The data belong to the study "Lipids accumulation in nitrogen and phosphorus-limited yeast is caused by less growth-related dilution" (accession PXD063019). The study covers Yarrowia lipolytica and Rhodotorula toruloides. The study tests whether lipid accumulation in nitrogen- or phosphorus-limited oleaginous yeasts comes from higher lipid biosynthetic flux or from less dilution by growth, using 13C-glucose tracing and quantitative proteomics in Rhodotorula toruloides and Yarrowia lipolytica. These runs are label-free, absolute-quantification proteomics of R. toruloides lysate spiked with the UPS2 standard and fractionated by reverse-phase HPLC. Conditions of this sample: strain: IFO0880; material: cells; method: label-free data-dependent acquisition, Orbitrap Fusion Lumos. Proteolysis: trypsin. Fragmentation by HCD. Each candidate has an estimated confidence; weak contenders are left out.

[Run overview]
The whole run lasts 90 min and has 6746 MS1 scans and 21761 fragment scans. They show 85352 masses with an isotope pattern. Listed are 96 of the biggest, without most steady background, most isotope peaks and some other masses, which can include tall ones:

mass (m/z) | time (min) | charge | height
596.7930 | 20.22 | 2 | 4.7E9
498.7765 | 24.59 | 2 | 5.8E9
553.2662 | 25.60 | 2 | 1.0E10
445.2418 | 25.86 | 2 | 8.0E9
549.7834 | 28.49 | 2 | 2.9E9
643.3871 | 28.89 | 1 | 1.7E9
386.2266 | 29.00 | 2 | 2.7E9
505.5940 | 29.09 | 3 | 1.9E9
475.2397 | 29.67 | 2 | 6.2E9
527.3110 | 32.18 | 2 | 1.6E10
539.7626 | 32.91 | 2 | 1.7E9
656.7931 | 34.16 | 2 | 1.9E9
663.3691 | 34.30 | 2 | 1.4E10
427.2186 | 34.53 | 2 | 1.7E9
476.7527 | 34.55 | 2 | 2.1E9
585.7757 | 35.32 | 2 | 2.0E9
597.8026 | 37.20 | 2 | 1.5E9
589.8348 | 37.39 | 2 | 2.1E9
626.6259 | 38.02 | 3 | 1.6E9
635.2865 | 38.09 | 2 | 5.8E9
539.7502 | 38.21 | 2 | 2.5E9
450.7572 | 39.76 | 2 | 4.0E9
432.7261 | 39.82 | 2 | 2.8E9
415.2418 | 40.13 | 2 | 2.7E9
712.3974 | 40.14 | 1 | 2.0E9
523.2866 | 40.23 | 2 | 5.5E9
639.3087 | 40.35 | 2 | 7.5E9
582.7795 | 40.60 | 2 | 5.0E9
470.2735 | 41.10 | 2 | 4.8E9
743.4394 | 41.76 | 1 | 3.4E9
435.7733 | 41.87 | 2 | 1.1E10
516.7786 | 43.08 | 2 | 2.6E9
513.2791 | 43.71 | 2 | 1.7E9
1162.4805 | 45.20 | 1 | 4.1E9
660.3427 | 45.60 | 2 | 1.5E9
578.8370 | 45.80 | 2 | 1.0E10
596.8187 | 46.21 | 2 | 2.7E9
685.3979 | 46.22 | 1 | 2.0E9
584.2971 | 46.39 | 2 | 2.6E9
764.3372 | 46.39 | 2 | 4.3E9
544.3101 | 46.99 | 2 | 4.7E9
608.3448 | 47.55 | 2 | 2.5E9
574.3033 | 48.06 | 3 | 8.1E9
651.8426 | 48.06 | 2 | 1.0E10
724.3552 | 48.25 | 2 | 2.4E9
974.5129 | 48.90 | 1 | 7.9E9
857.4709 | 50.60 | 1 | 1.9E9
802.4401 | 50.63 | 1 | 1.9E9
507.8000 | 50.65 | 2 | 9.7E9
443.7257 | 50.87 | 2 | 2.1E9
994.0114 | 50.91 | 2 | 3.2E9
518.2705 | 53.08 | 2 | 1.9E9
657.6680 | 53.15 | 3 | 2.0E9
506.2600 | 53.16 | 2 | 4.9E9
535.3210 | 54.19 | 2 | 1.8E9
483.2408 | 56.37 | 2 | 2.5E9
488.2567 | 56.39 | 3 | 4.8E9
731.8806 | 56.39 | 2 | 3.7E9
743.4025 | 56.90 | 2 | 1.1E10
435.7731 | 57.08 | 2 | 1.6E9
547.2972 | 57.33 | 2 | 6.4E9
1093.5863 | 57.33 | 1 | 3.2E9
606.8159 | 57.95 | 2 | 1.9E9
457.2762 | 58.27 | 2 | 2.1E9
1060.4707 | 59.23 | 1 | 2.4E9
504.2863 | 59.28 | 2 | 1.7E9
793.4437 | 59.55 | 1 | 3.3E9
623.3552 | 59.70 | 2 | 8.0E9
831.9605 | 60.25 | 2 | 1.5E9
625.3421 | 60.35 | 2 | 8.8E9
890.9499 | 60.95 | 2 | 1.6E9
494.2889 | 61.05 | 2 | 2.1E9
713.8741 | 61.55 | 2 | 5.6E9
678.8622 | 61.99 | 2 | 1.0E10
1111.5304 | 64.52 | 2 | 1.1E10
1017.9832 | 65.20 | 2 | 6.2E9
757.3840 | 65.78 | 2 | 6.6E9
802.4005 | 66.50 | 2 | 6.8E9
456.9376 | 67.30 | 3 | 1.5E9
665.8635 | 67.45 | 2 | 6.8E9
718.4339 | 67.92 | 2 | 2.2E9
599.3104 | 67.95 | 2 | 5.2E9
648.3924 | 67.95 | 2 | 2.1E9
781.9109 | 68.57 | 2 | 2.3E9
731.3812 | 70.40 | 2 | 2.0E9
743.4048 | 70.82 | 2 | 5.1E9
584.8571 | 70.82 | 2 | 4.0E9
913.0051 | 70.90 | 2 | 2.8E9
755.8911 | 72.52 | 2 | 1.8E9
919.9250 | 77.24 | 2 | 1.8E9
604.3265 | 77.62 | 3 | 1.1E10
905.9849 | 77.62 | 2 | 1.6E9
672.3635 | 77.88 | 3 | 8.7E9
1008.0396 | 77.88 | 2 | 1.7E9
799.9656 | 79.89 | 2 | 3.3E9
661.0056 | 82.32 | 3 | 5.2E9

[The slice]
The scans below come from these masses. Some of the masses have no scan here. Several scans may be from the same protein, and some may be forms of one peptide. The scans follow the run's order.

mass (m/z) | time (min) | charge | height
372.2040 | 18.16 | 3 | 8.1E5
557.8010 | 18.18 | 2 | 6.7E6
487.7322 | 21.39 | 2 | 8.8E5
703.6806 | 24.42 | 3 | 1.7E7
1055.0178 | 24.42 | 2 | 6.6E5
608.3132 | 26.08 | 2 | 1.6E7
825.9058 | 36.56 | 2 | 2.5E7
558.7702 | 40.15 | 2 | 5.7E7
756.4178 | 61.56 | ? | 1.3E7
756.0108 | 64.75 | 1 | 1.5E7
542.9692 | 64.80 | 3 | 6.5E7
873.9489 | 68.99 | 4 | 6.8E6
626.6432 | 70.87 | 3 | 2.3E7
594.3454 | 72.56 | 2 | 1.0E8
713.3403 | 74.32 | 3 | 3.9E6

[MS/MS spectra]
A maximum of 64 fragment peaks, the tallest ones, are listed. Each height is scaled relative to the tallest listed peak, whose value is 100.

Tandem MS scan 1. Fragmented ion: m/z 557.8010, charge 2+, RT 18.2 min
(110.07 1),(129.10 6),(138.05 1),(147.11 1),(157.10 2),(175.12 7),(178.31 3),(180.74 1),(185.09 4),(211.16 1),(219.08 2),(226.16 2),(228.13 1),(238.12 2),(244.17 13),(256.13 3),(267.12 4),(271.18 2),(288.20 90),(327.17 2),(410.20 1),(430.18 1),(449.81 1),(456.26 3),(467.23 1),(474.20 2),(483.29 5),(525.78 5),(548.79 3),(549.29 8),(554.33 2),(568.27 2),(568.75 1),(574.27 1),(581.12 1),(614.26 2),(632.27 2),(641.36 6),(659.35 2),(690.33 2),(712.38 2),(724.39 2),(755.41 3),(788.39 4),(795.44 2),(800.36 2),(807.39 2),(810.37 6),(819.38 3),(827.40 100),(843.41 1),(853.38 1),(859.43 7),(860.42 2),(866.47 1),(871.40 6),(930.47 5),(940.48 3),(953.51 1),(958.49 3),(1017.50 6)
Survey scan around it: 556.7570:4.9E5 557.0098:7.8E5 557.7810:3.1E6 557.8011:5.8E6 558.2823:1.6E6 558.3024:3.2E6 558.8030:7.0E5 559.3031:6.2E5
Top candidate: RVAEGGAADIR (very high)
Protein: Cytoplasmic protein (FGENESH: predicted gene_5.595, A0A0K3CBQ8)
Peaks accounted for:
- 175.12: y1
- 288.20: y2
- 659.35: y7
- 788.39: y8
- 859.43: y9
- 958.49: y10
- 456.26: b4
- 712.38: b8
- 827.40: b9
- 940.48: b10
- 271.18: y2-NH3
- 810.37: b9-NH3
- 549.29: precursor-NH3²⁺

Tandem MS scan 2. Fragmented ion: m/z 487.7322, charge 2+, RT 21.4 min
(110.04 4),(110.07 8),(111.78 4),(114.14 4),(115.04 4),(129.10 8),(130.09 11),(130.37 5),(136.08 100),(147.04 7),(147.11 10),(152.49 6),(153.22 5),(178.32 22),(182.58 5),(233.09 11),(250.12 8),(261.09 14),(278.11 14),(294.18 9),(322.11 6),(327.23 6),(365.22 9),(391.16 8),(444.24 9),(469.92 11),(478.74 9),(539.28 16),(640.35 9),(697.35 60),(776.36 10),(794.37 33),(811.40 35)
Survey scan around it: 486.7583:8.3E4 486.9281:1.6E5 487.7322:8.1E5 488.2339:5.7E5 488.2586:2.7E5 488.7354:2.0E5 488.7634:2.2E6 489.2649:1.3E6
Top candidate: YNGTSSAFK (very high)
Protein: Sad1 / UNC-like C-terminal-domain containing protein (FGENESH: predicted gene_10.152, A0A0K3CIH2)
Peaks accounted for:
- 147.11: y1
- 294.18: y2
- 365.22: y3
- 539.28: y5
- 697.35: y7
- 811.40: y8
- 278.11: b2
- 129.10: y1-H2O
- 130.09: y1-NH3
- 794.37: y8-NH3
- 261.09: b2-NH3
- 250.12: a2
- 478.74: precursor-H2O²⁺
- 136.08: imm(Y)

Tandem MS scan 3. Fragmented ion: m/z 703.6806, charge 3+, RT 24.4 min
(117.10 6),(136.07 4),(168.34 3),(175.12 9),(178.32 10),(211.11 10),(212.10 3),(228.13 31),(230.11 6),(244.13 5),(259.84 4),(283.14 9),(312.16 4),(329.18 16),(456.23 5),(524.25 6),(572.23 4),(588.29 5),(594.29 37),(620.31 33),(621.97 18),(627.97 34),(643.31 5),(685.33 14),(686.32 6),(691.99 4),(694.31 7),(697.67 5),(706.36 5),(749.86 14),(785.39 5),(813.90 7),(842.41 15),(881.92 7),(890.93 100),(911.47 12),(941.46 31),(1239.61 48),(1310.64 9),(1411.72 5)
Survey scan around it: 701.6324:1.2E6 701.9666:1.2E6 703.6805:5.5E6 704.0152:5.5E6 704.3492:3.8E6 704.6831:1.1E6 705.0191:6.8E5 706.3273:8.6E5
Top candidate: VQTPGGASTAPSGSPTHSTVNR (very high)
Protein: BY PROTMAP: gi|472587362|gb|EMS24861.1| cellular morphogenesis-related protein [Rhodosporidium toruloides NP11] gi|647401291|emb|CDR47422.1| RHTO0S14e03532g1_1 [Rhodosporidium toruloides] (FGENESH: predicted gene_2.645, A0A0K3CAP3)
Peaks accounted for:
- 175.12: y1
- 911.47: y8
- 456.23: y8²⁺
- 1239.61: y12
- 620.31: y12²⁺
- 1310.64: y13
- 1411.72: y14
- 706.36: y14²⁺
- 749.86: y15²⁺
- 785.39: y16²⁺
- 813.90: y17²⁺
- 842.41: y18²⁺
- 890.93: y19²⁺
- 941.46: y20²⁺
- 627.97: y20³⁺
- 228.13: b2
- 329.18: b3
- 881.92: y19-H2O²⁺
- 211.11: b2-NH3
- 312.16: b3-NH3
- 594.29: b7-NH3
- 697.67: precursor-H2O³⁺
- 212.10: internal-PGG
- 230.11: internal-QT
- 283.14: internal-PGGA
- 524.25: internal-PTHST

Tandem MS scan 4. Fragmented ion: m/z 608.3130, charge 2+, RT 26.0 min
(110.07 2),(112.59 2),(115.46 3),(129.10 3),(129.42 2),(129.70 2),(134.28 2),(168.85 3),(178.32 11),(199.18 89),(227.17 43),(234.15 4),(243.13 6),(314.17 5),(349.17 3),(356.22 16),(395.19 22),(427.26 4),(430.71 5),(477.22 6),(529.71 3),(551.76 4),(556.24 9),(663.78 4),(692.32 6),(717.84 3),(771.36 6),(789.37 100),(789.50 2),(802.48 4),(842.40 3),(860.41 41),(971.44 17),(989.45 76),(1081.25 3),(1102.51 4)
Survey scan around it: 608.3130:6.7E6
Top candidate: LIEAPSQQDSK (very high)
Protein: Cytoplasmic protein (FGENESH: predicted gene_5.595, A0A0K3CBQ8)
Peaks accounted for:
- 234.15: y2
- 349.17: y3
- 477.22: y4
- 692.32: y6
- 789.37: y7
- 395.19: y7²⁺
- 860.41: y8
- 430.71: y8²⁺
- 989.45: y9
- 551.76: y10²⁺
- 227.17: b2
- 356.22: b3
- 427.26: b4
- 129.10: y1-H2O
- 771.36: y7-H2O
- 842.40: y8-H2O
- 971.44: y9-H2O
- 199.18: a2
- 243.13: internal-IE
- 314.17: internal-IEA
- 556.24: internal-PSQQD

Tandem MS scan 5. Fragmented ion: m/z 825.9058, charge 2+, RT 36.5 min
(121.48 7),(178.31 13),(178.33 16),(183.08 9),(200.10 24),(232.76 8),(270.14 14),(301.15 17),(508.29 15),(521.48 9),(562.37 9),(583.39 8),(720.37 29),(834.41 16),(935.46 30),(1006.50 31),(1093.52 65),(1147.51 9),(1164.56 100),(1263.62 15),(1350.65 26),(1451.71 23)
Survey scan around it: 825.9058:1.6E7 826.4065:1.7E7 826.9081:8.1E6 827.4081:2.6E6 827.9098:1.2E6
Top candidate: AQTSVASATNPDVAYR (very high)
Protein: Fusaric acid resistance-like protein (Rt10032_c28g6850, A0A511KR58)
Peaks accounted for:
- 508.29: y4
- 720.37: y6
- 834.41: y7
- 935.46: y8
- 1006.50: y9
- 1093.52: y10
- 1164.56: y11
- 1263.62: y12
- 1350.65: y13
- 1451.71: y14
- 200.10: b2
- 301.15: b3
- 183.08: b2-NH3

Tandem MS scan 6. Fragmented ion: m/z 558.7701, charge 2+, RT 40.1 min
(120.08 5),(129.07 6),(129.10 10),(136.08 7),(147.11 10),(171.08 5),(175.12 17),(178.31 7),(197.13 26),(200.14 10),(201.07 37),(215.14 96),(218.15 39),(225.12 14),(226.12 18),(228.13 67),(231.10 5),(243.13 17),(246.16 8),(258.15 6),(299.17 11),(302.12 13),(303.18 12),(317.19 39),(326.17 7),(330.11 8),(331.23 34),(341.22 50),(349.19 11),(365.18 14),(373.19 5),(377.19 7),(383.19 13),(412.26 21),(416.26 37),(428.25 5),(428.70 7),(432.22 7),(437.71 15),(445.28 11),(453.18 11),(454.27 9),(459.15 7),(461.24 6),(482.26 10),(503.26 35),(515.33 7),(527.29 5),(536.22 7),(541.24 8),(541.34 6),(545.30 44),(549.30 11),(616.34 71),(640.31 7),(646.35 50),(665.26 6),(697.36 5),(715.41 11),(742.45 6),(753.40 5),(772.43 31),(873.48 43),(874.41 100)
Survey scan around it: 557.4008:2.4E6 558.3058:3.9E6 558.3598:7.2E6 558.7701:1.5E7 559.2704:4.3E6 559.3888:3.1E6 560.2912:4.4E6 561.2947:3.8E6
Top candidate: EIC(+125.05)TEVAAR (very high)
Protein: RHTO0S10e05688g1_1 (RHTO0S_10e05688g, A0A061B6Z9)
Peaks accounted for:
- 175.12: y1
- 246.16: y2
- 317.19: y3
- 416.26: y4
- 545.30: y5
- 646.35: y6
- 874.41: y7
- 437.71: y7²⁺
- 243.13: b2
- 527.29: y5-H2O
- 428.70: y7-H2O²⁺
- 225.12: b2-H2O
- 453.18: b3-H2O
- 215.14: a2
- 459.15: internal-C(+125.05)TE

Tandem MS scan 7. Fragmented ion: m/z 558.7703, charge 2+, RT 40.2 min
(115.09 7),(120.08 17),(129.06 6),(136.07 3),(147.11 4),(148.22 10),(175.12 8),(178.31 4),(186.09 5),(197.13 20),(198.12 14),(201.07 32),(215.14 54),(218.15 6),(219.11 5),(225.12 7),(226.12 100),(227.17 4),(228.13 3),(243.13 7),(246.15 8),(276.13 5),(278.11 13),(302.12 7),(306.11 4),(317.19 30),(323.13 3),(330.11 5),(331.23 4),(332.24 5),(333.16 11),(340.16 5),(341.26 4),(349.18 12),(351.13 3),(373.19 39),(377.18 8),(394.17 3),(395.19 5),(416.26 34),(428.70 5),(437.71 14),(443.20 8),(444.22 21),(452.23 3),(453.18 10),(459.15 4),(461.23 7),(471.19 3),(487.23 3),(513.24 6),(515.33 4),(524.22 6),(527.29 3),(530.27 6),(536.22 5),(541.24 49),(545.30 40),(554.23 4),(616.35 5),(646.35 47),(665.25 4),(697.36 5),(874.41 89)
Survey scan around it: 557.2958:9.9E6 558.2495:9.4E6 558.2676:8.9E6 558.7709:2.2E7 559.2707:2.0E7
Same precursor as scan 6 and at about the same time. Recurring here: scan 6's y1, y2, y3, y4, y5, y6, y7 and y7²⁺.
Top candidate: EIC(+125.05)TEVAAR (very high)
Protein: RHTO0S10e05688g1_1 (RHTO0S_10e05688g, A0A061B6Z9)
Peaks accounted for:
- 175.12: y1
- 246.15: y2
- 317.19: y3
- 416.26: y4
- 545.30: y5
- 646.35: y6
- 874.41: y7
- 437.71: y7²⁺
- 243.13: b2
- 471.19: b3
- 527.29: y5-H2O
- 428.70: y7-H2O²⁺
- 225.12: b2-H2O
- 453.18: b3-H2O
- 554.23: b4-H2O
- 215.14: a2
- 302.12: internal-C(+125.05)T-CO
- 330.11: internal-C(+125.05)T
- 459.15: internal-C(+125.05)TE

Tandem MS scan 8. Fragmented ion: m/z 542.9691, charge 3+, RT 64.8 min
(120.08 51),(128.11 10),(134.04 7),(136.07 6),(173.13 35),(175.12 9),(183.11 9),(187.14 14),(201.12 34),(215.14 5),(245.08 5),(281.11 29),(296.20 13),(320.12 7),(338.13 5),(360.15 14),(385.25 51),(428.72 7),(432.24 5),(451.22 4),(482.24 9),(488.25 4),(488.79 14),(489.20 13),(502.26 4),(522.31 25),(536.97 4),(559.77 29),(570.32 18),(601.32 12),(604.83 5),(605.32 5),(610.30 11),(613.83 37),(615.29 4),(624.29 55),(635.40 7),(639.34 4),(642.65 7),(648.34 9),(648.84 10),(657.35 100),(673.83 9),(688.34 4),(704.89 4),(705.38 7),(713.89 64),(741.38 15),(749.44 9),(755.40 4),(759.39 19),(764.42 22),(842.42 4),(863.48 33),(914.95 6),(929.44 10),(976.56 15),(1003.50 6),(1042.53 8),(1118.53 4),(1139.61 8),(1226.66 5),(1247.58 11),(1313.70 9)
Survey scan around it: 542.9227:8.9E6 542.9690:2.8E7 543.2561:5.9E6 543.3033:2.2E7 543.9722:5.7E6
Top candidate: VTISSYINNLHPIR (very high)
Protein: Uncharacterized protein (AAT19DRAFT_16243, A0A2T0A677)
Peaks accounted for:
- 175.12: y1
- 385.25: y3
- 522.31: y4
- 635.40: y5
- 749.44: y6
- 863.48: y7
- 432.24: y7²⁺
- 976.56: y8
- 488.79: y8²⁺
- 570.32: y9²⁺
- 1226.66: y10
- 613.83: y10²⁺
- 1313.70: y11
- 657.35: y11²⁺
- 713.89: y12²⁺
- 201.12: b2
- 764.42: b7
- 604.83: y10-H2O²⁺
- 605.32: y10-NH3²⁺
- 648.34: y11-H2O²⁺
- 648.84: y11-NH3²⁺
- 704.89: y12-H2O²⁺
- 705.38: y12-NH3²⁺
- 755.40: y13-H2O²⁺
- 183.11: b2-H2O
- 296.20: b3-H2O
- 173.13: a2
- 536.97: precursor-H2O³⁺
- 187.14: internal-TI-CO
- 215.14: internal-TI
- 320.12: internal-SSY-H2O
- 338.13: internal-SSY
- 451.22: internal-ISSY
- 136.07: imm(Y)

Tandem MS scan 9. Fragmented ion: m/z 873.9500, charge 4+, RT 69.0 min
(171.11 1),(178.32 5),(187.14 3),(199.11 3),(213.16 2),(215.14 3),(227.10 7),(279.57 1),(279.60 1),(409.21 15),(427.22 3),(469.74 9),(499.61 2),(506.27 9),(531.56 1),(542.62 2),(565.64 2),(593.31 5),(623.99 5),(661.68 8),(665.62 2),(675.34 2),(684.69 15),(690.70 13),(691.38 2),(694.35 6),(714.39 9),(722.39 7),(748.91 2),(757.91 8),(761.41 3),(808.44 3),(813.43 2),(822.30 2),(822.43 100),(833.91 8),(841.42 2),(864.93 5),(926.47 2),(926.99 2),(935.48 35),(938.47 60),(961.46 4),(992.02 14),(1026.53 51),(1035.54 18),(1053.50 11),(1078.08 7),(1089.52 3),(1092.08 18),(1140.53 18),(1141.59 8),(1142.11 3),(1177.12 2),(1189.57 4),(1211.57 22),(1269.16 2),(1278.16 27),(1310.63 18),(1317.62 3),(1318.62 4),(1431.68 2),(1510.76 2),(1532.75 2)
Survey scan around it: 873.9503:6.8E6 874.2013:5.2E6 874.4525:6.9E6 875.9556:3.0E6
Top candidate: PAVRPNRPQTAPAASEPELSIVASDPFTSPAYR (high)
Protein: DUF7923 domain-containing protein (FGENESH: predicted gene_2.144, A0A0K3C5Z2)
Peaks accounted for:
- 506.27: y4
- 593.31: y5
- 694.35: y6
- 841.42: y7
- 938.47: y8
- 469.74: y8²⁺
- 1053.50: y9
- 1140.53: y10
- 1211.57: y11
- 1310.63: y12
- 714.39: b14²⁺
- 757.91: b15²⁺
- 822.43: b16²⁺
- 935.48: b18²⁺
- 623.99: b18³⁺
- 992.02: b19²⁺
- 661.68: b19³⁺
- 1035.54: b20²⁺
- 690.70: b20³⁺
- 1092.08: b21²⁺
- 761.41: b22³⁺
- 1278.16: b25²⁺
- 748.91: b15-H2O²⁺
- 813.43: b16-H2O²⁺
- 926.47: b18-H2O²⁺
- 1026.53: b20-H2O²⁺
- 1269.16: b25-H2O²⁺
- 199.11: internal-EP-CO
- 213.16: internal-IV
- 227.10: internal-EP
- 427.22: internal-PELS

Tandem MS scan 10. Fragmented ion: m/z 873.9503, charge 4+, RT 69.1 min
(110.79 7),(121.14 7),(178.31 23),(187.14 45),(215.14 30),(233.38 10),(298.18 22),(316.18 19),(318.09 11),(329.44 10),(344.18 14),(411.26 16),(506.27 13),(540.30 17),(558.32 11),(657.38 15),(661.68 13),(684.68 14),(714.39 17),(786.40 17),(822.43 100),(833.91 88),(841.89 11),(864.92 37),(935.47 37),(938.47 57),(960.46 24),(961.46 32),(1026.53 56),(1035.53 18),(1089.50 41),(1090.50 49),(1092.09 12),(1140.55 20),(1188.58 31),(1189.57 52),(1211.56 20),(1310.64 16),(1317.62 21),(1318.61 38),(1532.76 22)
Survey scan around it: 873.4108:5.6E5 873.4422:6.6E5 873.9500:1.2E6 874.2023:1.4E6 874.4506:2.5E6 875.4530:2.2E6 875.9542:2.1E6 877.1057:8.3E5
The same precursor as scan 9 and at about the same time. The peaks in common include that scan's b19³⁺, b20²⁺, b21²⁺, y4, y8, y10, y11 and y12.
Top candidate: PAVRPNRPQTAPAASEPELSIVASDPFTSPAYR (high)
Protein: DUF7923 domain-containing protein (FGENESH: predicted gene_2.144, A0A0K3C5Z2)
Peaks accounted for:
- 506.27: y4
- 938.47: y8
- 1140.55: y10
- 1211.56: y11
- 1310.64: y12
- 1188.58: y23²⁺
- 714.39: b14²⁺
- 822.43: b16²⁺
- 935.47: b18²⁺
- 661.68: b19³⁺
- 1035.53: b20²⁺
- 1092.09: b21²⁺
- 1026.53: b20-H2O²⁺
- 540.30: internal-PELSI

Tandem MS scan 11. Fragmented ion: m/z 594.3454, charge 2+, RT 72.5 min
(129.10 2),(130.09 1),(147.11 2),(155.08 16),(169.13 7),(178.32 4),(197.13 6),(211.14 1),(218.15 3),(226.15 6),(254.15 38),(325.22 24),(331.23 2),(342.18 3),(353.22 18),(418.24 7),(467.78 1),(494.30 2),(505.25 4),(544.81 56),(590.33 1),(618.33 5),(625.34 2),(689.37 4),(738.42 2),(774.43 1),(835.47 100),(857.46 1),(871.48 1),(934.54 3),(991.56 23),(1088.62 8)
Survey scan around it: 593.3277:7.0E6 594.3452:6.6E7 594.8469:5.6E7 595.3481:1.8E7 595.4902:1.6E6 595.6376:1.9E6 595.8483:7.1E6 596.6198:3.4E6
Top candidate: VPGVPLMYIAK (very high)
Protein: RHTO0S05e07206g1_1 (RHTO0S_05e07206g, A0A061B186)
Peaks accounted for:
- 147.11: y1
- 218.15: y2
- 331.23: y3
- 494.30: y4
- 625.34: y5
- 738.42: y6
- 835.47: y7
- 418.24: y7²⁺
- 934.54: y8
- 467.78: y8²⁺
- 991.56: y9
- 1088.62: y10
- 544.81: y10²⁺
- 197.13: b2
- 254.15: b3
- 353.22: b4
- 857.46: b8
- 129.10: y1-H2O
- 130.09: y1-NH3
- 169.13: a2
- 226.15: a3
- 325.22: a4
- 155.08: internal-PG
- 211.14: internal-PL
- 342.18: internal-PLM
- 505.25: internal-PLMY
- 618.33: internal-PLMYI
- 689.37: internal-PLMYIA

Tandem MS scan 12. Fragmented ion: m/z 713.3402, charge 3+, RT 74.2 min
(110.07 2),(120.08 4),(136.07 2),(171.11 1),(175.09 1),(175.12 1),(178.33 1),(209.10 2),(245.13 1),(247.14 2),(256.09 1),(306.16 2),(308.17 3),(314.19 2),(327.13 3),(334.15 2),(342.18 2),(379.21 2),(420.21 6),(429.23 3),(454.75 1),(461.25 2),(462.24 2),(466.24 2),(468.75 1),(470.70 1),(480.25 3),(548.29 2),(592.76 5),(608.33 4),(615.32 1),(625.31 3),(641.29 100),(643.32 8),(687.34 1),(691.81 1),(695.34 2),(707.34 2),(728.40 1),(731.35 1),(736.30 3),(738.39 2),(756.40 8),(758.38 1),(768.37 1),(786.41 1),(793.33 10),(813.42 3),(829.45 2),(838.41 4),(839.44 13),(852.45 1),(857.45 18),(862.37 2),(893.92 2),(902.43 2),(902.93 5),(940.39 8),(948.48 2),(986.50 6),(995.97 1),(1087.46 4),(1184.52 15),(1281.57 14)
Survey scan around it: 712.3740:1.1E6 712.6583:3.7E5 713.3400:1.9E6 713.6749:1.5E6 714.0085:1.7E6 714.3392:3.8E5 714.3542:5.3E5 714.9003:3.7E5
Top candidate: HAVATYLTPPFFGSNDGMGR (very high)
Protein: BY PROTMAP: gi|472587362|gb|EMS24861.1| cellular morphogenesis-related protein [Rhodosporidium toruloides NP11] gi|647401291|emb|CDR47422.1| RHTO0S14e03532g1_1 [Rhodosporidium toruloides] (FGENESH: predicted gene_2.645, A0A0K3CAP3)
Peaks accounted for:
- 175.12: y1
- 736.30: y7
- 793.33: y8
- 940.39: y9
- 470.70: y9²⁺
- 1087.46: y10
- 1184.52: y11
- 592.76: y11²⁺
- 1281.57: y12
- 641.29: y12²⁺
- 691.81: y13²⁺
- 209.10: b2
- 308.17: b3
- 379.21: b4
- 480.25: b5
- 643.32: b6
- 756.40: b7
- 857.45: b8
- 429.23: b8²⁺
- 462.24: b5-H2O
- 625.31: b6-H2O
- 738.39: b7-H2O
- 839.44: b8-H2O
- 468.75: b9-H2O²⁺
- 615.32: a6
- 728.40: a7
- 829.45: a8
- 707.34: precursor-H2O³⁺
- 171.11: internal-AV
- 245.13: internal-PF
- 342.18: internal-PPF
- 110.07: imm(H)
- 120.08: imm(F)
- 136.07: imm(Y)

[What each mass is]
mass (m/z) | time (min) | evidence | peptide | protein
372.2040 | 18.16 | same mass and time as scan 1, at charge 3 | RVAEGGAADIR | Cytoplasmic protein (A0A0K3CBQ8)
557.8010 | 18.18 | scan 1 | RVAEGGAADIR | Cytoplasmic protein (A0A0K3CBQ8)
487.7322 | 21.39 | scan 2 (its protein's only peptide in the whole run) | YNGTSSAFK | Sad1 / UNC-like C-terminal-domain containing protein (A0A0K3CIH2) (rests on one peptide)
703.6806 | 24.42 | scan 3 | VQTPGGASTAPSGSPTHSTVNR | BY PROTMAP: gi|472587362|gb|EMS24861.1| cellular morphogenesis-related protein [Rhodosporidium toruloides NP11] gi|647401291|emb|CDR47422.1| RHTO0S14e03532g1_1 [Rhodosporidium toruloides] (A0A0K3CAP3)
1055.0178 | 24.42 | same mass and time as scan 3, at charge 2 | VQTPGGASTAPSGSPTHSTVNR | BY PROTMAP: gi|472587362|gb|EMS24861.1| cellular morphogenesis-related protein [Rhodosporidium toruloides NP11] gi|647401291|emb|CDR47422.1| RHTO0S14e03532g1_1 [Rhodosporidium toruloides] (A0A0K3CAP3)
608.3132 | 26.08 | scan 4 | LIEAPSQQDSK | Cytoplasmic protein (A0A0K3CBQ8)
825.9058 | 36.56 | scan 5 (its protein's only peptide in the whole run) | AQTSVASATNPDVAYR | Fusaric acid resistance-like protein (A0A511KR58) (rests on one peptide)
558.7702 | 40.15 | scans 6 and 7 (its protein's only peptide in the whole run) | EIC(+125.05)TEVAAR | RHTO0S10e05688g1_1 (A0A061B6Z9) (rests on one peptide)
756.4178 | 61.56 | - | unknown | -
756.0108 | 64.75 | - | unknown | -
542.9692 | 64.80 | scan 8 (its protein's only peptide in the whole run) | VTISSYINNLHPIR | Uncharacterized protein (A0A2T0A677) (rests on one peptide)
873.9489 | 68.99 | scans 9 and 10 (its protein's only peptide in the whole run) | PAVRPNRPQTAPAASEPELSIVASDPFTSPAYR | DUF7923 domain-containing protein (A0A0K3C5Z2) (rests on one peptide)
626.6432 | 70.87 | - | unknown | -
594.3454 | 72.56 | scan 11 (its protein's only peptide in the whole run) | VPGVPLMYIAK | RHTO0S05e07206g1_1 (A0A061B186) (rests on one peptide)
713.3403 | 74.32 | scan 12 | HAVATYLTPPFFGSNDGMGR | BY PROTMAP: gi|472587362|gb|EMS24861.1| cellular morphogenesis-related protein [Rhodosporidium toruloides NP11] gi|647401291|emb|CDR47422.1| RHTO0S14e03532g1_1 [Rhodosporidium toruloides] (A0A0K3CAP3)

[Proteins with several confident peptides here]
- Scans 1 and 4: 2 peptides of Cytoplasmic protein (FGENESH: predicted gene_5.595, A0A0K3CBQ8). These scans cover residues 106-116 and 623-633 of its 643 residues.
- Scans 3 and 12: 2 peptides of BY PROTMAP: gi|472587362|gb|EMS24861.1| cellular morphogenesis-related protein [Rhodosporidium toruloides NP11] gi|647401291|emb|CDR47422.1| RHTO0S14e03532g1_1 [Rhodosporidium toruloides] (FGENESH: predicted gene_2.645, A0A0K3CAP3). These scans cover residues 149-168 and 628-649 of its 1095 residues.